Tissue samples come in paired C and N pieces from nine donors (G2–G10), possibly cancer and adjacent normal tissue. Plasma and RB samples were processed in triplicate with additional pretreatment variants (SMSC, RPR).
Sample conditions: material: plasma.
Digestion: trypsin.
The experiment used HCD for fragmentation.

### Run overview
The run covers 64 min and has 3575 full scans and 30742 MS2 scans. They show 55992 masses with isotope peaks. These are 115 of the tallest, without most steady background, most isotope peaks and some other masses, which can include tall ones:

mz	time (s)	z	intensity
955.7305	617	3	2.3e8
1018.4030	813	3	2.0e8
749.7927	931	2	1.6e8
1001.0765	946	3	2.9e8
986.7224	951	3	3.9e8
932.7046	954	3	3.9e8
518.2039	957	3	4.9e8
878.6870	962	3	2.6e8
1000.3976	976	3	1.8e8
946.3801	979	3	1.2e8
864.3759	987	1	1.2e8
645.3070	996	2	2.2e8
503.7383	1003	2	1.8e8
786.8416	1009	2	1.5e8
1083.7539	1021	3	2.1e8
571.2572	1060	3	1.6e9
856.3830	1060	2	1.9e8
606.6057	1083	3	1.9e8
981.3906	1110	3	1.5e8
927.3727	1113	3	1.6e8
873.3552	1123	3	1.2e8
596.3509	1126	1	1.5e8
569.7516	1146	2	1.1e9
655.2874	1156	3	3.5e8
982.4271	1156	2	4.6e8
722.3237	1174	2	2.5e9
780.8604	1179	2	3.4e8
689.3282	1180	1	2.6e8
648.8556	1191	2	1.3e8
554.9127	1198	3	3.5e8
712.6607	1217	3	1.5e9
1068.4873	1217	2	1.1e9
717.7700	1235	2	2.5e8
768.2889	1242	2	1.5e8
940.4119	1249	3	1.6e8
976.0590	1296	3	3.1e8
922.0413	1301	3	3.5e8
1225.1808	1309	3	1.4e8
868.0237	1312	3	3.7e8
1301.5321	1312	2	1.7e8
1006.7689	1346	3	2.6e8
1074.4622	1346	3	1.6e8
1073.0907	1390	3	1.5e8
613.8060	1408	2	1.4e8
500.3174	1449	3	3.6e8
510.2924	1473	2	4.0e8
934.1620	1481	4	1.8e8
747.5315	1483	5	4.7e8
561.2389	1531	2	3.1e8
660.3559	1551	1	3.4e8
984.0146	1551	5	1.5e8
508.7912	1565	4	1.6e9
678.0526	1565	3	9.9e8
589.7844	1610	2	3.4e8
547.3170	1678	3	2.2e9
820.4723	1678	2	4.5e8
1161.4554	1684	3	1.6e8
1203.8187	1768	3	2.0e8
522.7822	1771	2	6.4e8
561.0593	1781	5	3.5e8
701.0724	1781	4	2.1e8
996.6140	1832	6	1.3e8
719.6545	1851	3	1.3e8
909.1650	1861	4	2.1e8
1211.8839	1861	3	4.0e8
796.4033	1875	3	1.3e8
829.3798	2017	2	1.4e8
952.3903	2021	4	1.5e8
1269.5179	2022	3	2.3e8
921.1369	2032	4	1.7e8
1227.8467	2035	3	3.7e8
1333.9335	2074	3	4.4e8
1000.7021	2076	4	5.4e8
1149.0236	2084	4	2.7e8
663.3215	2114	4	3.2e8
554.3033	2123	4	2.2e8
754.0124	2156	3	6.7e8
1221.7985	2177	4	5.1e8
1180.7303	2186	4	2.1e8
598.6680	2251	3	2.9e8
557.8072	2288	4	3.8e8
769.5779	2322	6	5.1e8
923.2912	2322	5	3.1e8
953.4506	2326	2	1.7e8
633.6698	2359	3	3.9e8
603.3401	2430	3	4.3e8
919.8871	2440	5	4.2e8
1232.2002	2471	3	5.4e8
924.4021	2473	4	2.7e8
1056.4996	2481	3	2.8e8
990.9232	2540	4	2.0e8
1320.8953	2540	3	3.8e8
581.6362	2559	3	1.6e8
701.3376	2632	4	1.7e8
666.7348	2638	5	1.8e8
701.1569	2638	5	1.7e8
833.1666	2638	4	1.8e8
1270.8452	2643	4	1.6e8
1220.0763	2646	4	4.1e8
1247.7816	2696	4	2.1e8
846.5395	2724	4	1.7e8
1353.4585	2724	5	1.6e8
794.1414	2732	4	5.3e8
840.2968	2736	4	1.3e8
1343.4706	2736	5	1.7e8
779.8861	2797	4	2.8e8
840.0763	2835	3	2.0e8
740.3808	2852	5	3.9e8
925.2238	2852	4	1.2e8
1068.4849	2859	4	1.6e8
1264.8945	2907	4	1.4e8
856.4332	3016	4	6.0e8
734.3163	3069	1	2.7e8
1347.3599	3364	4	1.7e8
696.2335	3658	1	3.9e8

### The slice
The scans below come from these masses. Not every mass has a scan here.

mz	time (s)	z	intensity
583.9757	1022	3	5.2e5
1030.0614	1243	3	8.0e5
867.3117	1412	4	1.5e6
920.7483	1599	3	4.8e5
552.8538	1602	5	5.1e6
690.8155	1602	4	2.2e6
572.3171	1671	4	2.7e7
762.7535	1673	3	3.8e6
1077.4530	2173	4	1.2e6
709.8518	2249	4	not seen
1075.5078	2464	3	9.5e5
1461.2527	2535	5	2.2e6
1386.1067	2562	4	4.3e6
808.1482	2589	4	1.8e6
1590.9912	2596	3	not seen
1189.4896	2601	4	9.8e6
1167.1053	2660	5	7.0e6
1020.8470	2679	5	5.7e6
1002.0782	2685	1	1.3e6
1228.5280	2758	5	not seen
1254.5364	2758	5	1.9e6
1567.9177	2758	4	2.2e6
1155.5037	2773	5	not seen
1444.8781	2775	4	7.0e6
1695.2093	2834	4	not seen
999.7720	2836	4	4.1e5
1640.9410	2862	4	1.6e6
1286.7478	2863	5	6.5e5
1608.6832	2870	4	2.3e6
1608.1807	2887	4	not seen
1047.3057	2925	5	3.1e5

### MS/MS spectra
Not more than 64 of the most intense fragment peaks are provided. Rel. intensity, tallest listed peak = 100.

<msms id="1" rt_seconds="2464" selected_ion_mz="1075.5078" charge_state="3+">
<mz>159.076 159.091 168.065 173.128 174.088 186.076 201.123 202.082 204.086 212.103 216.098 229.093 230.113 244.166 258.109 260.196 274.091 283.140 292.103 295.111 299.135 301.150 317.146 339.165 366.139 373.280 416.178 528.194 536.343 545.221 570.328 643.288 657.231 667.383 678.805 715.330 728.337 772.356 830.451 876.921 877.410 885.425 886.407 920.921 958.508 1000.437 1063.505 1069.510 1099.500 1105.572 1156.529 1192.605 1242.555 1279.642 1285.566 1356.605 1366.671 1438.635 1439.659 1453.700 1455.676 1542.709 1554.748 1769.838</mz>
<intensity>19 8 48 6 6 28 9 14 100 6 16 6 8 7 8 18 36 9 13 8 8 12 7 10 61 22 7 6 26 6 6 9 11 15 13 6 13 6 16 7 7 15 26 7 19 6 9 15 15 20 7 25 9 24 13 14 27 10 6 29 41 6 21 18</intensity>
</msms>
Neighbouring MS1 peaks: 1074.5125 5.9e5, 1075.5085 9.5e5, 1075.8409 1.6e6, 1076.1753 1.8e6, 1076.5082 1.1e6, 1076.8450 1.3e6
Peak annotations:
  260.20 y2
  373.28 y3
  536.34 y4
  667.38 y5
  830.45 y6
  958.51 y7
  1105.57 y8
  1192.61 y9
  1279.64 y10
  1366.67 y11
  1453.70 y12
  1554.75 y13
  1769.84 y15
  885.43 y15(2+)
  1063.51 y18(2+)
  202.08 b2
  301.15 b3
  416.18 b4
  545.22 b5
  772.36 b7
  1000.44 b9
  1099.50 b10
  1285.57 b11
  1356.61 b12
  1455.68 b13
  1542.71 b14
  876.92 y15-NH3(2+)
  283.14 b3-H2O
  528.19 b5-NH3
  1438.64 b13-NH3
  174.09 a2
  1069.51 parent-H2O(3+)
  212.10 internal QT-H2O
  216.10 internal SQ
  229.09 internal NN
  230.11 internal QT
  258.11 internal E(+57.02)A
  295.11 internal YM
  299.14 internal SQT-H2O
  317.15 internal SQT
Best candidate: NSVDELNNNVE(+57.02)AVSQTSSSSFQYMYLLK
Estimated confidence: 0.90

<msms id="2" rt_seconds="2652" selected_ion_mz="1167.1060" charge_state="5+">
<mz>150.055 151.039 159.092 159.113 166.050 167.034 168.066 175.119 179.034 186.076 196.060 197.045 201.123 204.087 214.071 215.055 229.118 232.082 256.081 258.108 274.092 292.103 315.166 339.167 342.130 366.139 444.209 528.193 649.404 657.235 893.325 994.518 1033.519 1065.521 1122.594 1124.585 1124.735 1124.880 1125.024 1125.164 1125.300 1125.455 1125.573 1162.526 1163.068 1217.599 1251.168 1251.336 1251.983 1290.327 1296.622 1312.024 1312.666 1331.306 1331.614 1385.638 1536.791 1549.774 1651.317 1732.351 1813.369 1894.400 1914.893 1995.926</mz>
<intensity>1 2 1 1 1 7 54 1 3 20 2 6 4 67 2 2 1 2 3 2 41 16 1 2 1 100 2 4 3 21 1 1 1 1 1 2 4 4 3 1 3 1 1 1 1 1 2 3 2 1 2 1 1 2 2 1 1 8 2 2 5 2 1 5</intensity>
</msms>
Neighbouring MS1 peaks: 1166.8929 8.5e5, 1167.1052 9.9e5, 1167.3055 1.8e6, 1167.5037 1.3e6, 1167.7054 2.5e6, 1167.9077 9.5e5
Peak annotations:
  175.12 y1
  649.40 y5
  994.52 y8
  315.17 b3
  444.21 b4
  1296.62 b11-H2O
  159.11 a2
  168.07 HexNAc-2H2O
  186.08 HexNAc-H2O
  204.09 HexNAc
  274.09 NeuAc-H2O
  292.10 NeuAc
  366.14 HexHexNAc
  528.19 Hex2HexNAc
  657.24 HexHexNAcNeuAc
  1033.52 Y1(3+)
  1549.77 Y1(2+)
  1651.32 Y2(2+)
  1732.35 Y3(2+)
  1813.37 Y4(2+)
  1894.40 Y5(2+)
  258.11 internal QE
Best candidate: SVQEIQATFFYFTPN(+2935.04)KTEDTIFLR selected as M+1
Estimated confidence: 0.90

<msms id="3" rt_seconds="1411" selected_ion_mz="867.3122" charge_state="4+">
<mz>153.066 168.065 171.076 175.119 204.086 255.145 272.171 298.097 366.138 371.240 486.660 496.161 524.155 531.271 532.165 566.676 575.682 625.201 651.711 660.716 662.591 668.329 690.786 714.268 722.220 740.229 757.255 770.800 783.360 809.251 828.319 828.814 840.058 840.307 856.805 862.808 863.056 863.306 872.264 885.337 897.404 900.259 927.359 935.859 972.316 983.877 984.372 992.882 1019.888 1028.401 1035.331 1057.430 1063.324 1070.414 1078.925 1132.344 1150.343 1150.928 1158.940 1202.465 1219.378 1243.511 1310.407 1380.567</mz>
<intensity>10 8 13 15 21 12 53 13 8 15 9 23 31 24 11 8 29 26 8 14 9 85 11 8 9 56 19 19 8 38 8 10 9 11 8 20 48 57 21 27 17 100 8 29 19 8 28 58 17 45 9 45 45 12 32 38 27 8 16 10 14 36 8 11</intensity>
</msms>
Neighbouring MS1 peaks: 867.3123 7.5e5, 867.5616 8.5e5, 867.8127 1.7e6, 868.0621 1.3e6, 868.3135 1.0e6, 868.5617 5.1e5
Peak annotations:
  175.12 y1
  272.17 y2
  371.24 y3
  531.27 y4
  668.33 y5
  783.36 y6
  897.40 y7
  1057.43 y8
  1243.51 y9
  1380.57 y10
  690.79 y10(2+)
  770.80 y11(2+)
  828.32 y12(2+)
  885.34 y13(2+)
  935.86 y14(2+)
  992.88 y15(2+)
  1028.40 y16(2+)
  1078.93 y17(2+)
  1158.94 y18(2+)
  1202.47 y19(2+)
  524.16 b4
  625.20 b5
  740.23 b6
  900.26 b7
  1063.32 b8
  532.17 b8(2+)
  575.68 b9(2+)
  255.15 y2-NH3
  983.88 y15-H2O(2+)
  984.37 y15-NH3(2+)
  1019.89 y16-NH3(2+)
  1070.41 y17-NH3(2+)
  722.22 b6-H2O
  1132.34 b9-H2O
  566.68 b9-H2O(2+)
  496.16 a4
  872.26 a7
  1035.33 a8
  862.81 parent-H2O(4+)
  863.06 parent-NH3(4+)
  298.10 internal C(+57.02)H
  828.81 y12(2+) isotope
  863.31 parent-NH3(4+) isotope
Best candidate: C(+57.02)DQ(-17.03)HTDC(+57.02)YSC(+57.02)TANTNDC(+57.02)HWC(+57.02)NDHC(+57.02)VPR
Estimated confidence: 0.70

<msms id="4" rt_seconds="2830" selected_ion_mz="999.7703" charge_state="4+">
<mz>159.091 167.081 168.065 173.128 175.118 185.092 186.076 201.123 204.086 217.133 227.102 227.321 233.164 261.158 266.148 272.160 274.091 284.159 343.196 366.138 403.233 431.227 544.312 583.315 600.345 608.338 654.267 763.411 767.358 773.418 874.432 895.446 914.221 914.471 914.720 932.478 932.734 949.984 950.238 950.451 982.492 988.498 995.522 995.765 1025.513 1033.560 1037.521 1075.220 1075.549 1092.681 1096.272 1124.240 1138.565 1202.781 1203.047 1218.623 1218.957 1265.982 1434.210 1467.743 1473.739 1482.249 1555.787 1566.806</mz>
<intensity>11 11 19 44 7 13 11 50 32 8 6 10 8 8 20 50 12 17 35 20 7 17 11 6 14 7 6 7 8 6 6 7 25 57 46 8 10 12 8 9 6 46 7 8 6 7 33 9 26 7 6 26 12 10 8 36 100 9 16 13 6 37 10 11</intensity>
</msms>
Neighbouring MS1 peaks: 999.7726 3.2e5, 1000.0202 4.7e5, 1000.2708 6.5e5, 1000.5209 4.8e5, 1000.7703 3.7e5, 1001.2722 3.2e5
Peak annotations:
  600.35 y5
  763.41 y6
  1138.57 y9
  1467.74 y12
  1566.81 y13
  1482.25 y27(2+)
  988.50 y27(3+)
  1555.79 y28(2+)
  1037.52 y28(3+)
  1075.22 y29(3+)
  1124.24 y30(3+)
  1218.62 y33(3+)
  1265.98 y35(3+)
  201.12 b2
  272.16 b3
  343.20 b4
  773.42 b8
  1033.56 b10
  583.32 y5-NH3
  1473.74 y27-NH3(2+)
  608.34 b7-H2O
  173.13 a2
  167.08 internal PS-H2O
  185.09 internal PS
  233.16 internal FI-CO
  261.16 internal FI
  266.15 internal PSV-H2O
  284.16 internal PSV
  431.23 internal PSVF
  544.31 internal PSVFI
  654.27 internal PPSDEQ
  1075.55 y29(3+) isotope
  1218.96 y33(3+) isotope
Best candidate: TVAAPSVFIFPPSDEQLKSGTASVVCLLNNFYPREAK
Estimated confidence: 0.90

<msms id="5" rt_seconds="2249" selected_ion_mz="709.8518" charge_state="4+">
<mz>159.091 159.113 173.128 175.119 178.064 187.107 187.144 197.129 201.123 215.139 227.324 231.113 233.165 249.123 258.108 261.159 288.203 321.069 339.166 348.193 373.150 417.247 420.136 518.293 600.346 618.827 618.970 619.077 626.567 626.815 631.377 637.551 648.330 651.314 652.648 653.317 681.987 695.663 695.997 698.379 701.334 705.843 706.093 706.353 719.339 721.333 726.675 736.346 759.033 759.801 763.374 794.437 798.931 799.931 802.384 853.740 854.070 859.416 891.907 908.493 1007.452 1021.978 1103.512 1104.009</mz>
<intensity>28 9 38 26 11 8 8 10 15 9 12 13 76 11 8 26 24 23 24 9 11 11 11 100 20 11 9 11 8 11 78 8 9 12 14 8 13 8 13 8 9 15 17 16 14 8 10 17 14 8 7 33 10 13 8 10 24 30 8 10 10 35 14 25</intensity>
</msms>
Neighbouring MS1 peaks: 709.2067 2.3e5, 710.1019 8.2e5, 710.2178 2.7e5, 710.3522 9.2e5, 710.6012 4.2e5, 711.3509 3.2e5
Peak annotations:
  175.12 y1
  288.20 y2
  417.25 y3
  631.38 y5
  794.44 y6
  908.49 y7
  859.42 y21(3+)
  261.16 b2
  348.19 b3
  518.29 b5
  1021.98 b17(2+)
  1103.51 b18(2+)
  233.17 a2
  173.13 internal IS-CO
  187.14 internal IT-CO
  197.13 internal IT-H2O
  201.12 internal IS
  215.14 internal IT
  258.11 internal GEA
  321.07 internal C(+57.02)C(+57.02)
  1104.01 b18(2+) isotope
Best candidate: FISLGEAC(+57.02)KKVFLDC(+57.02)C(+57.02)NYITELR
Estimated confidence: 0.90

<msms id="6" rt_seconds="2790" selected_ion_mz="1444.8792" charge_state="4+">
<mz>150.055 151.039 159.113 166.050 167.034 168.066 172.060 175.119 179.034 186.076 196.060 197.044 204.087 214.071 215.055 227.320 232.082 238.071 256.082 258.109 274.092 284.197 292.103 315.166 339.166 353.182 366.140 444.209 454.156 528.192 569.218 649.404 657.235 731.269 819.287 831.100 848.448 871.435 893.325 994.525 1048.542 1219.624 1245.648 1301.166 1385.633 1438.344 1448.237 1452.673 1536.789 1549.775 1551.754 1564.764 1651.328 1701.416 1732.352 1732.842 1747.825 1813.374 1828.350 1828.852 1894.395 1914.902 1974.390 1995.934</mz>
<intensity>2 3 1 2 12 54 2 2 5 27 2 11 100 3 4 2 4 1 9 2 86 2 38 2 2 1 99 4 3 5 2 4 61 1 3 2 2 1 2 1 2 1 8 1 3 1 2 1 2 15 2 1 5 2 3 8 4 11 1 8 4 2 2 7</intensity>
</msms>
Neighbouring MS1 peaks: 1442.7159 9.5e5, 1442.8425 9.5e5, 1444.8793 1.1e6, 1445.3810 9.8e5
Peak annotations:
  175.12 y1
  649.40 y5
  994.53 y8
  315.17 b3
  444.21 b4
  1219.62 y10-NH3
  159.11 a2
  168.07 HexNAc-2H2O
  186.08 HexNAc-H2O
  204.09 HexNAc
  366.14 HexHexNAc
  528.19 Hex2HexNAc
  1448.24 Y0(2+)
  1549.78 Y1(2+)
  1651.33 Y2(2+)
  1732.35 Y3(2+)
  1813.37 Y4(2+)
  1894.40 Y5(2+)
  258.11 internal QE
  1732.84 Y3(2+) isotope
Best candidate: SVQEIQATFFYFTPNKTEDTIFLR, glycosylated (about 2880 Da of glycan, composition uncertain), taking the precursor as the M+1 isotope peak
Estimated confidence: 0.90

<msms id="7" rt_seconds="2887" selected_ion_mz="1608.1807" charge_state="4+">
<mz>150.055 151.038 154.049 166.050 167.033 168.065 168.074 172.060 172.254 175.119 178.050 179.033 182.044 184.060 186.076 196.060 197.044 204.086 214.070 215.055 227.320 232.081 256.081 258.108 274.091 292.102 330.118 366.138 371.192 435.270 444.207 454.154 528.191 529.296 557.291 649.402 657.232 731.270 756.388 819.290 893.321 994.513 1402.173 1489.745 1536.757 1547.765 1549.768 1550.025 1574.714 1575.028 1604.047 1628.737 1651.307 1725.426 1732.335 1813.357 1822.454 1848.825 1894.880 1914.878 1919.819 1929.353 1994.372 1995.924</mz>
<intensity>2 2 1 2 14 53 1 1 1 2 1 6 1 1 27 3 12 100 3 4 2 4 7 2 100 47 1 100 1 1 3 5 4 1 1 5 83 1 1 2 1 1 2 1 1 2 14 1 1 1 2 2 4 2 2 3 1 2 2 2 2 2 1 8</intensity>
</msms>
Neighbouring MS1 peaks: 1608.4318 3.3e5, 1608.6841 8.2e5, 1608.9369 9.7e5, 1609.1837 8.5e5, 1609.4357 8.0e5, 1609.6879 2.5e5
Peak annotations:
  175.12 y1
  435.27 y3
  649.40 y5
  994.51 y8
  444.21 b4
  557.29 b5
  756.39 b7
  529.30 a5
  168.07 HexNAc-2H2O
  186.08 HexNAc-H2O
  204.09 HexNAc
  274.09 NeuAc-H2O
  292.10 NeuAc
  366.14 HexHexNAc
  528.19 Hex2HexNAc
  657.23 HexHexNAcNeuAc
  1549.77 Y1(2+)
  1651.31 Y2(2+)
  1732.34 Y3(2+)
  1813.36 Y4(2+)
  258.11 internal QE
  371.19 internal QEI
Best candidate: SVQEIQATFFYFTPNKTEDTIFLR with an N-glycan of about 3534 Da, composition not settled
Estimated confidence: 0.90

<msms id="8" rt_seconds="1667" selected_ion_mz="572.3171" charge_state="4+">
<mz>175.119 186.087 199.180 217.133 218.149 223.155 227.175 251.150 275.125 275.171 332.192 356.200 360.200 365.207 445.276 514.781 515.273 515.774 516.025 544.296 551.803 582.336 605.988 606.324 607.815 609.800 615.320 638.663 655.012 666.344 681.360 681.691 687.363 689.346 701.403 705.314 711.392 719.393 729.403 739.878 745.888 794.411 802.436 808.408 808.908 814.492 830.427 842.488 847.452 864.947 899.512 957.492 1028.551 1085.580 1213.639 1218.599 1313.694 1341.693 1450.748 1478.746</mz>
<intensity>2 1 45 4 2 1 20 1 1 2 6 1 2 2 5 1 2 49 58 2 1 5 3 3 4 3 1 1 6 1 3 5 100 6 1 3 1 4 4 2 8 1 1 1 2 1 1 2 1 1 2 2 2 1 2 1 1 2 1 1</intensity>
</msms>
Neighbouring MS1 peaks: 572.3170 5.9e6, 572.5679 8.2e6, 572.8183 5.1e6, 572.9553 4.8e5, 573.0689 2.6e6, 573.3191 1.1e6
Peak annotations:
  218.15 y2
  275.17 y3
  332.19 y4
  445.28 y5
  582.34 y6
  719.39 y7
  360.20 y7(2+)
  847.45 y8
  1218.60 y12
  609.80 y12(2+)
  666.34 y13(2+)
  605.99 y17(3+)
  655.01 y18(3+)
  687.36 y19(3+)
  515.77 y19(4+)
  227.18 b2
  830.43 y8-NH3
  711.39 b13-H2O(2+)
  199.18 a2
  186.09 internal GQ
  223.16 internal HL-CO
  251.15 internal HL
  275.13 internal HH
  515.27 internal PFNR
  729.40 internal PFNRLT
  516.03 y19(4+) isotope
  606.32 y17(3+) isotope
Best candidate: IIPFNRLTIGEGQQHHLGGAK
Estimated confidence: 0.99

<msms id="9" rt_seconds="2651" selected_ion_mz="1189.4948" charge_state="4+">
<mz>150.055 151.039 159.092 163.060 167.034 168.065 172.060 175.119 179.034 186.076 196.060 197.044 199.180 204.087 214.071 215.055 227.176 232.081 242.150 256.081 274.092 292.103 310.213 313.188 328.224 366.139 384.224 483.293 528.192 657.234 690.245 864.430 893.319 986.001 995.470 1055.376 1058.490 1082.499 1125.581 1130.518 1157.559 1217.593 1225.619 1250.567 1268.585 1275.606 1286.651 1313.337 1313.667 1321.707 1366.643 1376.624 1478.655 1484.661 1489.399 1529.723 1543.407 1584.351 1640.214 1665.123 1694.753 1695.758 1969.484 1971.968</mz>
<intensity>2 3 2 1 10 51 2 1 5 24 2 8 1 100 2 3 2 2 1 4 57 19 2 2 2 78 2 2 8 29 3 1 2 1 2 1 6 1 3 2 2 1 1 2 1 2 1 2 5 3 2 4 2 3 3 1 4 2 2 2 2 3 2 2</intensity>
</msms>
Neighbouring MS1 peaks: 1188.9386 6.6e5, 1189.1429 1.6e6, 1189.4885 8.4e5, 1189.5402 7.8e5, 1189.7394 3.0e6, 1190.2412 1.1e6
Peak annotations:
  175.12 y1
  313.19 b3
  384.22 b4
  483.29 b5
  864.43 b8
  995.47 b9
  1082.50 b10
  1268.59 b11
  1694.75 b15
  1250.57 b11-H2O
  168.07 HexNAc-2H2O
  186.08 HexNAc-H2O
  204.09 HexNAc
  274.09 NeuAc-H2O
  292.10 NeuAc
  366.14 HexHexNAc
  528.19 Hex2HexNAc
  657.23 HexHexNAcNeuAc
  1376.62 Y1(2+)
  1640.21 Y4(2+)
  242.15 internal LQ
  159.09 imm W
  1695.76 b15 isotope
Best candidate: ALQAVYSMMSWPDDVPPEGWN(+2204.77)R selected as M+1
Estimated confidence: 0.90

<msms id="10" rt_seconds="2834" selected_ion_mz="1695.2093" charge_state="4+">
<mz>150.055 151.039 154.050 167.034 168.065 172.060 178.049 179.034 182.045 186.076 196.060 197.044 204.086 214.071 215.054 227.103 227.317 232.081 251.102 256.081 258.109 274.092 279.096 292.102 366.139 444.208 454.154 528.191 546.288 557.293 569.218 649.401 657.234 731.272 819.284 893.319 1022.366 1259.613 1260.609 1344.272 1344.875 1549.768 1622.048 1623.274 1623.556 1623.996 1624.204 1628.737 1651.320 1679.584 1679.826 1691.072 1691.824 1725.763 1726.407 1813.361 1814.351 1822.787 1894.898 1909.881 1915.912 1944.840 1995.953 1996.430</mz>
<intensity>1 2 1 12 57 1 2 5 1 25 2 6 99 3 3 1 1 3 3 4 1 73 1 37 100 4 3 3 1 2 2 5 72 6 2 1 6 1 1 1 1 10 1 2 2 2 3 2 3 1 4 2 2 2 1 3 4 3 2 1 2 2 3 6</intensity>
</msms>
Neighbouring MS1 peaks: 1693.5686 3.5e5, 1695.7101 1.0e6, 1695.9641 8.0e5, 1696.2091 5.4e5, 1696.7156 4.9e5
Peak annotations: no ion series assigned
Best candidate: no confident match

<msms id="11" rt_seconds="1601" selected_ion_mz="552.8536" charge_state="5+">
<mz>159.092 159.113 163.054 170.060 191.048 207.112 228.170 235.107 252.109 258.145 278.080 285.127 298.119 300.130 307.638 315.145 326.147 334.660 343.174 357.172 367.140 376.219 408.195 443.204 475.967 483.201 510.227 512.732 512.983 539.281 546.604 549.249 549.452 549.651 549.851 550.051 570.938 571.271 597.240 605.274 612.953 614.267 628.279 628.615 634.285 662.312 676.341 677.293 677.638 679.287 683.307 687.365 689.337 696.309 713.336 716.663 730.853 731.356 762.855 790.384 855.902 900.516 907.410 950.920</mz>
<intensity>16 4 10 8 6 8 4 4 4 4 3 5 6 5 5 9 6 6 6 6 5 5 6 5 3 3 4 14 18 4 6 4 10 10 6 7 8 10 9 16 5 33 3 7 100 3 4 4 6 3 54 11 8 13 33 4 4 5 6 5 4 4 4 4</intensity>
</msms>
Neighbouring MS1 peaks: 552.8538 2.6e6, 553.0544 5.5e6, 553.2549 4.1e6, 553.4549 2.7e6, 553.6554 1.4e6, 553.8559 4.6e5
Peak annotations:
  376.22 y3
  539.28 y4
  676.34 y5
  790.38 y6
  689.34 y11(2+)
  762.86 y12(2+)
  855.90 y14(2+)
  570.94 y14(3+)
  907.41 y15(2+)
  605.27 y15(3+)
  950.92 y16(2+)
  634.29 y16(3+)
  683.31 y17(3+)
  315.15 b2
  443.20 b3
  614.27 b5
  713.34 b6
  258.15 y2-NH3
  730.85 y12-CH4SO(2+)
  298.12 b2-NH3
  483.20 b4-NH3
  597.24 b5-NH3
  696.31 b6-NH3
  549.25 parent-H2O(5+)
  549.45 parent-NH3(5+)
  163.05 internal SC-CO
  191.05 internal SC
  207.11 internal FS-CO
  235.11 internal FS
  252.11 internal HN
  278.08 internal SCS
  300.13 internal QGN
  159.09 imm W
  549.65 parent-NH3(5+) isotope
  549.85 parent-NH3(5+) 2nd isotope
  550.05 parent-NH3(5+) 3rd isotope
  571.27 y14(3+) isotope
  731.36 y12-CH4SO(2+) isotope
Best candidate: WQQGNVFSCSVM(+15.99)HEALHNHYTQK
Estimated confidence: 0.98

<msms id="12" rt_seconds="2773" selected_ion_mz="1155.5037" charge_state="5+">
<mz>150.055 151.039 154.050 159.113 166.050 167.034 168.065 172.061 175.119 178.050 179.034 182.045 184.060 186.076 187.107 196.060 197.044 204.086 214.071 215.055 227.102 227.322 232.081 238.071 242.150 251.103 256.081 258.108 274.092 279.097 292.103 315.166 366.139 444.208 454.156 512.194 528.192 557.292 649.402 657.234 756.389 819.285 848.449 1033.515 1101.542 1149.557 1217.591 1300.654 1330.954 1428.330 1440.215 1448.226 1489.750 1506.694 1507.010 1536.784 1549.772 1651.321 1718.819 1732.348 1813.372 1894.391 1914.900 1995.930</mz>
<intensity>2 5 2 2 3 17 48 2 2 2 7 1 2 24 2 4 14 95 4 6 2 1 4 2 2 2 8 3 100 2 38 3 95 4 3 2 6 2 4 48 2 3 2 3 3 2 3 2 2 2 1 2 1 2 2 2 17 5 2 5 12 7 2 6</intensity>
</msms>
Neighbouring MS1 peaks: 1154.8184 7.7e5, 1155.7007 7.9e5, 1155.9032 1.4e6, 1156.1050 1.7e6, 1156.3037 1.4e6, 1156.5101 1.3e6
Peak annotations:
  175.12 y1
  649.40 y5
  187.11 b2
  315.17 b3
  444.21 b4
  557.29 b5
  756.39 b7
  159.11 a2
  168.07 HexNAc-2H2O
  186.08 HexNAc-H2O
  204.09 HexNAc
  274.09 NeuAc-H2O
  292.10 NeuAc
  366.14 HexHexNAc
  512.19 HexHexNAcFuc
  528.19 Hex2HexNAc
  657.23 HexHexNAcNeuAc
  1033.52 Y1(3+)
  1448.23 Y0(2+)
  1549.77 Y1(2+)
  1651.32 Y2(2+)
  1732.35 Y3(2+)
  1813.37 Y4(2+)
  1894.39 Y5(2+)
  242.15 internal IQ
  258.11 internal QE
Best candidate: SVQEIQATFFYFTPN(+2878.02)KTEDTIFLR
Estimated confidence: 0.90

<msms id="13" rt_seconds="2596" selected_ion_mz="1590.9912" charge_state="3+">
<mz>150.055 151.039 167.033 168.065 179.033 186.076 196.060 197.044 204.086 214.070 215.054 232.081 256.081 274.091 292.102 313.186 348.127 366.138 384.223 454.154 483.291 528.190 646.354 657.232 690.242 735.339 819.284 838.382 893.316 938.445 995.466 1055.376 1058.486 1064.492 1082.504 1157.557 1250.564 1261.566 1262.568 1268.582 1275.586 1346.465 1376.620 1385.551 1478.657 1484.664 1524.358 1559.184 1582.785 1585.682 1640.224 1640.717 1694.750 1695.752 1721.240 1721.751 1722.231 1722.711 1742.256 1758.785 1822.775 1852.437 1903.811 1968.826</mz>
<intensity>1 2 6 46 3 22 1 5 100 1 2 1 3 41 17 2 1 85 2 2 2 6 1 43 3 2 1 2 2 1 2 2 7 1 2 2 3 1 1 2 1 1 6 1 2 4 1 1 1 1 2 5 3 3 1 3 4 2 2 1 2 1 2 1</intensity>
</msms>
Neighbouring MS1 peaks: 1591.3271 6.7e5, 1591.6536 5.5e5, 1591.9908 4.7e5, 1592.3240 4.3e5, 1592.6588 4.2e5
Peak annotations:
  1903.81 y16
  313.19 b3
  384.22 b4
  483.29 b5
  646.35 b6
  995.47 b9
  1082.50 b10
  1268.58 b11
  1694.75 b15
  838.38 y7-NH3
  1064.49 b10-H2O
  1250.56 b11-H2O
  168.07 HexNAc-2H2O
  186.08 HexNAc-H2O
  204.09 HexNAc
  274.09 NeuAc-H2O
  292.10 NeuAc
  366.14 HexHexNAc
  528.19 Hex2HexNAc
  657.23 HexHexNAcNeuAc
  1376.62 Y1(2+)
  1559.18 Y3(2+)
  1640.22 Y4(2+)
  1721.24 Y5(2+)
  1640.72 Y4(2+) isotope
  1695.75 b15 isotope
  1721.75 Y5(2+) isotope
Best candidate: ALQAVYSMMSWPDDVPPEGWNR, glycosylated (about 2222 Da of glycan, composition uncertain)
Estimated confidence: 0.90

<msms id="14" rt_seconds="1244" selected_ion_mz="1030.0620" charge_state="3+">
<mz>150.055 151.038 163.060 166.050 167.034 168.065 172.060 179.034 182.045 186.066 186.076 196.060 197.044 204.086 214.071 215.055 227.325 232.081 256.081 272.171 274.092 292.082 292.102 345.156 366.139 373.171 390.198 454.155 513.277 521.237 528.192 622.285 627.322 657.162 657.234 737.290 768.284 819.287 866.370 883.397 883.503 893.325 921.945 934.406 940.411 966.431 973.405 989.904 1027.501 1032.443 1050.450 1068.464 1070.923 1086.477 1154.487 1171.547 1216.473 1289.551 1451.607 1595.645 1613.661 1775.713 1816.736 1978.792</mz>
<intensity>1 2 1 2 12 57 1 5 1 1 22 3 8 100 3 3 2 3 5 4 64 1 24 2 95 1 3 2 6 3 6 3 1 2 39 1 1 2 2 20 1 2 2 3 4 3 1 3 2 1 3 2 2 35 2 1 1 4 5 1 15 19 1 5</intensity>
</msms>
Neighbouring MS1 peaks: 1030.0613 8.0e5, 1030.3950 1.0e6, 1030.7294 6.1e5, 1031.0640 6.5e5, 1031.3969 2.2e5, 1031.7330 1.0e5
Peak annotations:
  390.20 y3
  521.24 y4
  622.29 y5
  737.29 b6
  373.17 y3-NH3
  345.16 b3-H2O
  168.07 HexNAc-2H2O
  186.08 HexNAc-H2O
  204.09 HexNAc
  274.09 NeuAc-H2O
  292.10 NeuAc
  366.14 HexHexNAc
  528.19 Hex2HexNAc
  657.23 HexHexNAcNeuAc
  883.40 Y0
  1086.48 Y1
  1289.55 Y2
  1451.61 Y3
  1613.66 Y4
  1775.71 Y5
Best candidate: N(+2204.77)FTMNEK
Estimated confidence: 0.90

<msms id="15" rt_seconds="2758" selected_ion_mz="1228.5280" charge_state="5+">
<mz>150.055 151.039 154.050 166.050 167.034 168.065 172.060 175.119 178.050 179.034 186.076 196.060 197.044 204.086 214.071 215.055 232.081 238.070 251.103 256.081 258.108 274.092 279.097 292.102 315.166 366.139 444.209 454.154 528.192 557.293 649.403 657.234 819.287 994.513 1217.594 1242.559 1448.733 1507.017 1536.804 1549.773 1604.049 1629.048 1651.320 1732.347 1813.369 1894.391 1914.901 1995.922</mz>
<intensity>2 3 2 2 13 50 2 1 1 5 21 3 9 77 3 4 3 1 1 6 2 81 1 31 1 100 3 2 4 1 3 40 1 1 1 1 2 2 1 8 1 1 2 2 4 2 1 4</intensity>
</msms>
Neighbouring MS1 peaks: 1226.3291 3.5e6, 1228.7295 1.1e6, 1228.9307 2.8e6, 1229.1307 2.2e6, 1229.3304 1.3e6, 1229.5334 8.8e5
Peak annotations:
  175.12 y1
  649.40 y5
  994.51 y8
  315.17 b3
  444.21 b4
  557.29 b5
  168.07 HexNAc-2H2O
  186.08 HexNAc-H2O
  204.09 HexNAc
  274.09 NeuAc-H2O
  292.10 NeuAc
  366.14 HexHexNAc
  528.19 Hex2HexNAc
  657.23 HexHexNAcNeuAc
  1549.77 Y1(2+)
  1651.32 Y2(2+)
  1732.35 Y3(2+)
  1813.37 Y4(2+)
  1894.39 Y5(2+)
  258.11 internal QE
Best candidate: SVQEIQATFFYFTPNKTEDTIFLR with an N-glycan of about 3243 Da, composition not settled
Estimated confidence: 0.90

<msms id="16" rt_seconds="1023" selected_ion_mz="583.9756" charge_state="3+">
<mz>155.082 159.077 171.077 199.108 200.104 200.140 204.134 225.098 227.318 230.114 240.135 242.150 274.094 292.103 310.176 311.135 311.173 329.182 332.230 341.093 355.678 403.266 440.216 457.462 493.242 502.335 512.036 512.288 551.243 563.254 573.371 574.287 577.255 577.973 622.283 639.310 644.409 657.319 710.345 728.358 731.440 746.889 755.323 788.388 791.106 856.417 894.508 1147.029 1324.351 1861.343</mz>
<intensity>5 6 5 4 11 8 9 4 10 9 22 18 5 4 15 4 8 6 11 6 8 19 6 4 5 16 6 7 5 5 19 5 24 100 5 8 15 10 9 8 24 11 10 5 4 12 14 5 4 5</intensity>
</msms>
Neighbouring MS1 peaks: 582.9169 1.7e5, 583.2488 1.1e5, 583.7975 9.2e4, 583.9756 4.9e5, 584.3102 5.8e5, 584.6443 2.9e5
Peak annotations:
  204.13 y2
  332.23 y3
  403.27 y4
  502.34 y5
  573.37 y6
  644.41 y7
  731.44 y8
  894.51 y9
  746.89 y15(2+)
  329.18 b3
  657.32 b6
  728.36 b7
  856.42 b8
  240.14 b2-H2O
  311.17 b3-H2O
  440.22 b4-H2O
  639.31 b6-H2O
  710.35 b7-H2O
  355.68 b7-H2O(2+)
  577.97 parent-H2O(3+)
  159.08 internal SA
  200.10 internal AQ
  200.14 internal KA
  230.11 internal SAA
  242.15 internal AAV
Best candidate: EKAEAQAQYSAAVAKGK
Estimated confidence: 0.99

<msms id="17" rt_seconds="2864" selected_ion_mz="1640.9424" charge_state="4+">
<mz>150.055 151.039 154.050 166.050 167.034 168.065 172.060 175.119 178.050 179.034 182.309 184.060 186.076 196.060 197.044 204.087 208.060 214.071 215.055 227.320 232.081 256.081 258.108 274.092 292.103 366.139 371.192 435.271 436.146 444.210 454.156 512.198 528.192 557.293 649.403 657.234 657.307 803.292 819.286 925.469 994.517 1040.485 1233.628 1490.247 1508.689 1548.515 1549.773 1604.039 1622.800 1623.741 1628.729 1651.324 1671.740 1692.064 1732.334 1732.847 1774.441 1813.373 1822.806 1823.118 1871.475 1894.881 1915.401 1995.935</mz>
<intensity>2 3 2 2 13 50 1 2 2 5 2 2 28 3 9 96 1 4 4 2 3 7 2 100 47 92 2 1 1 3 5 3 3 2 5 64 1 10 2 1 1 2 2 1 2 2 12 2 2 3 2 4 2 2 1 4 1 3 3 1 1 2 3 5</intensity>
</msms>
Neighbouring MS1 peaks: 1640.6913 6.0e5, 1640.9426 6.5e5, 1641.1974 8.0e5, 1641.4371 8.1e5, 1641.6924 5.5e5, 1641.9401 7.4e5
Peak annotations:
  175.12 y1
  435.27 y3
  649.40 y5
  994.52 y8
  444.21 b4
  557.29 b5
  168.07 HexNAc-2H2O
  186.08 HexNAc-H2O
  204.09 HexNAc
  274.09 NeuAc-H2O
  292.10 NeuAc
  366.14 HexHexNAc
  512.20 HexHexNAcFuc
  528.19 Hex2HexNAc
  657.23 HexHexNAcNeuAc
  1549.77 Y1(2+)
  1622.80 Y1+Fuc(2+)
  1651.32 Y2(2+)
  1732.33 Y3(2+)
  1813.37 Y4(2+)
  258.11 internal QE
  371.19 internal QEI
  1732.85 Y3(2+) isotope
Best candidate: SVQEIQATFFYFTPN(+3663.29)KTEDTIFLR selected as M+2
Estimated confidence: 0.90

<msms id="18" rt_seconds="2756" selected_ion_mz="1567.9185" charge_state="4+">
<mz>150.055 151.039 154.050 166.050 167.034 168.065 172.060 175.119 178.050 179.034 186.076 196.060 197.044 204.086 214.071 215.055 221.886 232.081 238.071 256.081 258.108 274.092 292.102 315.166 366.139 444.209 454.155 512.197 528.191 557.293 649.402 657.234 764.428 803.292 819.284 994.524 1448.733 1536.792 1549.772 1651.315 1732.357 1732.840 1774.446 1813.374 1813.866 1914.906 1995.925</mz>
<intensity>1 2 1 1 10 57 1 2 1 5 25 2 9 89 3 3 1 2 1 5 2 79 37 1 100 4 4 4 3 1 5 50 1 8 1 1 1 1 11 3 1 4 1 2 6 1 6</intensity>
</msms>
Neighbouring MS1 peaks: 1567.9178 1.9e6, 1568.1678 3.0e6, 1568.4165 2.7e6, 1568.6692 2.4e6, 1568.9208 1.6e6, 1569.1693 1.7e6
Peak annotations:
  175.12 y1
  649.40 y5
  764.43 y6
  994.52 y8
  315.17 b3
  444.21 b4
  557.29 b5
  168.07 HexNAc-2H2O
  186.08 HexNAc-H2O
  204.09 HexNAc
  274.09 NeuAc-H2O
  292.10 NeuAc
  366.14 HexHexNAc
  512.20 HexHexNAcFuc
  528.19 Hex2HexNAc
  657.23 HexHexNAcNeuAc
  1549.77 Y1(2+)
  1651.32 Y2(2+)
  1813.37 Y4(2+)
  258.11 internal QE
  1813.87 Y4(2+) isotope
Best candidate: SVQEIQATFFYFTPN(+3372.19)KTEDTIFLR selected as M+1
Estimated confidence: 0.90

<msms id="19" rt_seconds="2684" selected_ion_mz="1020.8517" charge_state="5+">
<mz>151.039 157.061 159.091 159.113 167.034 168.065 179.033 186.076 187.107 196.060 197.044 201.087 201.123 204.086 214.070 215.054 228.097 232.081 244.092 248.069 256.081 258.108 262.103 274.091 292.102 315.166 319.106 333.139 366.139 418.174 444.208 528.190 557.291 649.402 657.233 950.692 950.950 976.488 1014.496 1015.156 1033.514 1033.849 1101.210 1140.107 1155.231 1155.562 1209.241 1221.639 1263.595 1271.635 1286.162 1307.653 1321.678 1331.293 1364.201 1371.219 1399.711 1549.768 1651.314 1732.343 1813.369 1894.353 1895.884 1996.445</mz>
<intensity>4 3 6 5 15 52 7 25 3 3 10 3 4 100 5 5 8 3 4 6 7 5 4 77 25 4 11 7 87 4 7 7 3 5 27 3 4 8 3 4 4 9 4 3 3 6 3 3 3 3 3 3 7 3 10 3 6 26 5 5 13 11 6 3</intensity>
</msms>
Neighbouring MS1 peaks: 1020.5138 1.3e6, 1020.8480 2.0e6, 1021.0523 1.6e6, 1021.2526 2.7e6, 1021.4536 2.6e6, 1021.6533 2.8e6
Peak annotations:
  649.40 y5
  187.11 b2
  315.17 b3
  444.21 b4
  557.29 b5
  159.11 a2
  168.07 HexNAc-2H2O
  186.08 HexNAc-H2O
  204.09 HexNAc
  274.09 NeuAc-H2O
  292.10 NeuAc
  366.14 HexHexNAc
  528.19 Hex2HexNAc
  657.23 HexHexNAcNeuAc
  1033.51 Y1(3+)
  1101.21 Y2(3+)
  1155.23 Y3(3+)
  1209.24 Y4(3+)
  1549.77 Y1(2+)
  1651.31 Y2(2+)
  1732.34 Y3(2+)
  1813.37 Y4(2+)
  258.11 internal QE
  1033.85 Y1(3+) isotope
  1155.56 Y3(3+) isotope
Best candidate: SVQEIQATFFYFTPN(+2204.77)KTEDTIFLR
Estimated confidence: 0.90

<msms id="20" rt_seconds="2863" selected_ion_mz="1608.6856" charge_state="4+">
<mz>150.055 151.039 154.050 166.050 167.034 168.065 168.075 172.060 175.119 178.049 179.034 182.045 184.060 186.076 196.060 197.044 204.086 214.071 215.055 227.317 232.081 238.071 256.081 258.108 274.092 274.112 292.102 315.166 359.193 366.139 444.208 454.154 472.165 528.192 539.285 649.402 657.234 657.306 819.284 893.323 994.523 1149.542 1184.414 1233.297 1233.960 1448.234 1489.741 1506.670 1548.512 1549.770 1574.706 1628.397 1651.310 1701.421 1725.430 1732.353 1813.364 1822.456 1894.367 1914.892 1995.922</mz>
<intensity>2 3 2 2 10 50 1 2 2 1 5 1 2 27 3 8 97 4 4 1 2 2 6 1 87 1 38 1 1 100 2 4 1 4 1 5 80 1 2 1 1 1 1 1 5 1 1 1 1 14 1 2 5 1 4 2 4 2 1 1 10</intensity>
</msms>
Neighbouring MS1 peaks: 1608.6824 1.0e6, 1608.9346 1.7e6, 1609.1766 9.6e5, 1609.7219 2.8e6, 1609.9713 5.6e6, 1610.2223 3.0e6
Peak annotations:
  175.12 y1
  649.40 y5
  994.52 y8
  315.17 b3
  444.21 b4
  539.29 b5-H2O
  168.07 HexNAc-2H2O
  186.08 HexNAc-H2O
  204.09 HexNAc
  274.09 NeuAc-H2O
  292.10 NeuAc
  366.14 HexHexNAc
  528.19 Hex2HexNAc
  657.23 HexHexNAcNeuAc
  1448.23 Y0(2+)
  1549.77 Y1(2+)
  1651.31 Y2(2+)
  1813.36 Y4(2+)
  258.11 internal QE
  359.19 internal KTE
Best candidate: SVQEIQATFFYFTPNKTEDTIFLR carrying about 3535 Da of N-glycan of unsettled composition, taking the precursor as the M+1 isotope peak
Estimated confidence: 0.90

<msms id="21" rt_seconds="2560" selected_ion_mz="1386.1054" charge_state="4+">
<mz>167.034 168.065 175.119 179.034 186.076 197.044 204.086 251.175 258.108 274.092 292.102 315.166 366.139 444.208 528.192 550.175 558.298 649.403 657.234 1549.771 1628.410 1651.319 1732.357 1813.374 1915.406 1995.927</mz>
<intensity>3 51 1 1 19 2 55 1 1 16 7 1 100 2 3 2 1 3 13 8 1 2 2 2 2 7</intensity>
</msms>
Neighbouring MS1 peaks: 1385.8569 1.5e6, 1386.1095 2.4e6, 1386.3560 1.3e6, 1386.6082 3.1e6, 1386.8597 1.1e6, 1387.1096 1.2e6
Peak annotations: no ion series assigned
Best candidate: unidentified

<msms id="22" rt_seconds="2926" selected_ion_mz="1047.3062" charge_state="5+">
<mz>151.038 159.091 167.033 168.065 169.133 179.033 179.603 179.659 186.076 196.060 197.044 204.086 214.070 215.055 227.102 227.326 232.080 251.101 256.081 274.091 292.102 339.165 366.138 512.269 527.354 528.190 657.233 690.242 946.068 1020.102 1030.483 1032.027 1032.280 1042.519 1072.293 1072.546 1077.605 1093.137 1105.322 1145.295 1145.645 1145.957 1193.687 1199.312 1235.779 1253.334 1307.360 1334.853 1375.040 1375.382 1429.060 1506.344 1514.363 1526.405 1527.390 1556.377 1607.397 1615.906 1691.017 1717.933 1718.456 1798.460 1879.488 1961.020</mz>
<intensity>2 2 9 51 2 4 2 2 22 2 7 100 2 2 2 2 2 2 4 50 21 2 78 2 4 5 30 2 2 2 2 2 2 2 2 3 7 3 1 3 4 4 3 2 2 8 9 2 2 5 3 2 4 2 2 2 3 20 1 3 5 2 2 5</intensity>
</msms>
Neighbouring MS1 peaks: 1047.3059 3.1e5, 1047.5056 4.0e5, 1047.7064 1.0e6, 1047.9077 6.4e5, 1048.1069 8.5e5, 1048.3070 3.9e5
Peak annotations:
  527.35 y5
  1235.78 y11
  1334.85 y12
  1691.02 y15
  946.07 y17(2+)
  1093.14 y19(2+)
  168.07 HexNAc-2H2O
  186.08 HexNAc-H2O
  204.09 HexNAc
  274.09 NeuAc-H2O
  292.10 NeuAc
  366.14 HexHexNAc
  528.19 Hex2HexNAc
  657.23 HexHexNAcNeuAc
  1077.61 Y1(3+)
  1145.30 Y2(3+)
  1199.31 Y3(3+)
  1253.33 Y4(3+)
  1514.36 Y0(2+)
  1615.91 Y1(2+)
  1798.46 Y3(2+)
  1879.49 Y4(2+)
Best candidate: VSN(+2204.77)QTLSLFFTVLQDVPVRDLKPAIVK
Estimated confidence: 0.90

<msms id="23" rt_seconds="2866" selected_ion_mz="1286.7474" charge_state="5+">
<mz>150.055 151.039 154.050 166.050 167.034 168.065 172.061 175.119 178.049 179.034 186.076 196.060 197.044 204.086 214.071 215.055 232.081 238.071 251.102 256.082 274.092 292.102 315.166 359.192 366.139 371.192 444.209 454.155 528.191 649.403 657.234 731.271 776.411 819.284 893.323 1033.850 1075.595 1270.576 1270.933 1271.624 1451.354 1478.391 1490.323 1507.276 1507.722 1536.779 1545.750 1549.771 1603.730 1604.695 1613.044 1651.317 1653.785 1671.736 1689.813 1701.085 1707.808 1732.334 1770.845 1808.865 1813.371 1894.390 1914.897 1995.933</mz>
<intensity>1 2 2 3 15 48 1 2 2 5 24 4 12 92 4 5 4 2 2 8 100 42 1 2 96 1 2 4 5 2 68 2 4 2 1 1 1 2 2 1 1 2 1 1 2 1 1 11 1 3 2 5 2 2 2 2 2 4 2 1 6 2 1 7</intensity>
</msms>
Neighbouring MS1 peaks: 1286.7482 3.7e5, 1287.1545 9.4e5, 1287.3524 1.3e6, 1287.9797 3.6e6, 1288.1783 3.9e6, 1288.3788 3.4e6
Peak annotations: no ion series assigned
Best candidate: no confident match

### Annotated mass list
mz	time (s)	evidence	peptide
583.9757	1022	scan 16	EKAEAQAQYSAAVAKGK
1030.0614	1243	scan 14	N(+2204.77)FTMNEK
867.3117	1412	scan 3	C(+57.02)DQ(-17.03)HTDC(+57.02)YSC(+57.02)TANTNDC(+57.02)HWC(+57.02)NDHC(+57.02)VPR (uncertain)
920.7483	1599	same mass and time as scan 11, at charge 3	WQQGNVFSCSVM(+15.99)HEALHNHYTQK
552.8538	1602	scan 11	WQQGNVFSCSVM(+15.99)HEALHNHYTQK
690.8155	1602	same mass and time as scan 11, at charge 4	WQQGNVFSCSVM(+15.99)HEALHNHYTQK
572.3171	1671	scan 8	IIPFNRLTIGEGQQHHLGGAK
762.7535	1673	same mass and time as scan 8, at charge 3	IIPFNRLTIGEGQQHHLGGAK
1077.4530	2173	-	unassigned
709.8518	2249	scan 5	FISLGEAC(+57.02)KKVFLDC(+57.02)C(+57.02)NYITELR
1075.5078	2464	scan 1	NSVDELNNNVE(+57.02)AVSQTSSSSFQYMYLLK
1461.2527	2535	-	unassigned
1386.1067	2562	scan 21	unassigned
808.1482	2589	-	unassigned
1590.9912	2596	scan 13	ALQAVYSMMSWPDDVPPEGWNR plus an N-glycan near 2222 Da; its composition is open
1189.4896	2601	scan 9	ALQAVYSMMSWPDDVPPEGWN(+2204.77)R selected as M+1
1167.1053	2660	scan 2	SVQEIQATFFYFTPN(+2935.04)KTEDTIFLR selected as M+1
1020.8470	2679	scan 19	SVQEIQATFFYFTPN(+2204.77)KTEDTIFLR
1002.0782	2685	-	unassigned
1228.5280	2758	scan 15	SVQEIQATFFYFTPNKTEDTIFLR with an N-glycan of about 3243 Da, composition not settled
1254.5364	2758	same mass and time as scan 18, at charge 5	SVQEIQATFFYFTPN(+3372.19)KTEDTIFLR selected as M+1
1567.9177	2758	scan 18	SVQEIQATFFYFTPN(+3372.19)KTEDTIFLR selected as M+1
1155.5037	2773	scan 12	SVQEIQATFFYFTPN(+2878.02)KTEDTIFLR
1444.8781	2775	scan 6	SVQEIQATFFYFTPNKTEDTIFLR plus an N-glycan near 2880 Da; its composition is open, taking the precursor as the M+1 isotope peak
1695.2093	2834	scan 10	unassigned
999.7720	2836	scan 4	TVAAPSVFIFPPSDEQLKSGTASVVCLLNNFYPREAK
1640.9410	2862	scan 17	SVQEIQATFFYFTPN(+3663.29)KTEDTIFLR selected as M+2
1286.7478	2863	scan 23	unassigned
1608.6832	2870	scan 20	SVQEIQATFFYFTPNKTEDTIFLR plus an N-glycan near 3535 Da; its composition is open, taking the precursor as the M+1 isotope peak
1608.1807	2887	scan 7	SVQEIQATFFYFTPNKTEDTIFLR plus an N-glycan near 3534 Da; its composition is open
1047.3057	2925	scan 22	VSN(+2204.77)QTLSLFFTVLQDVPVRDLKPAIVK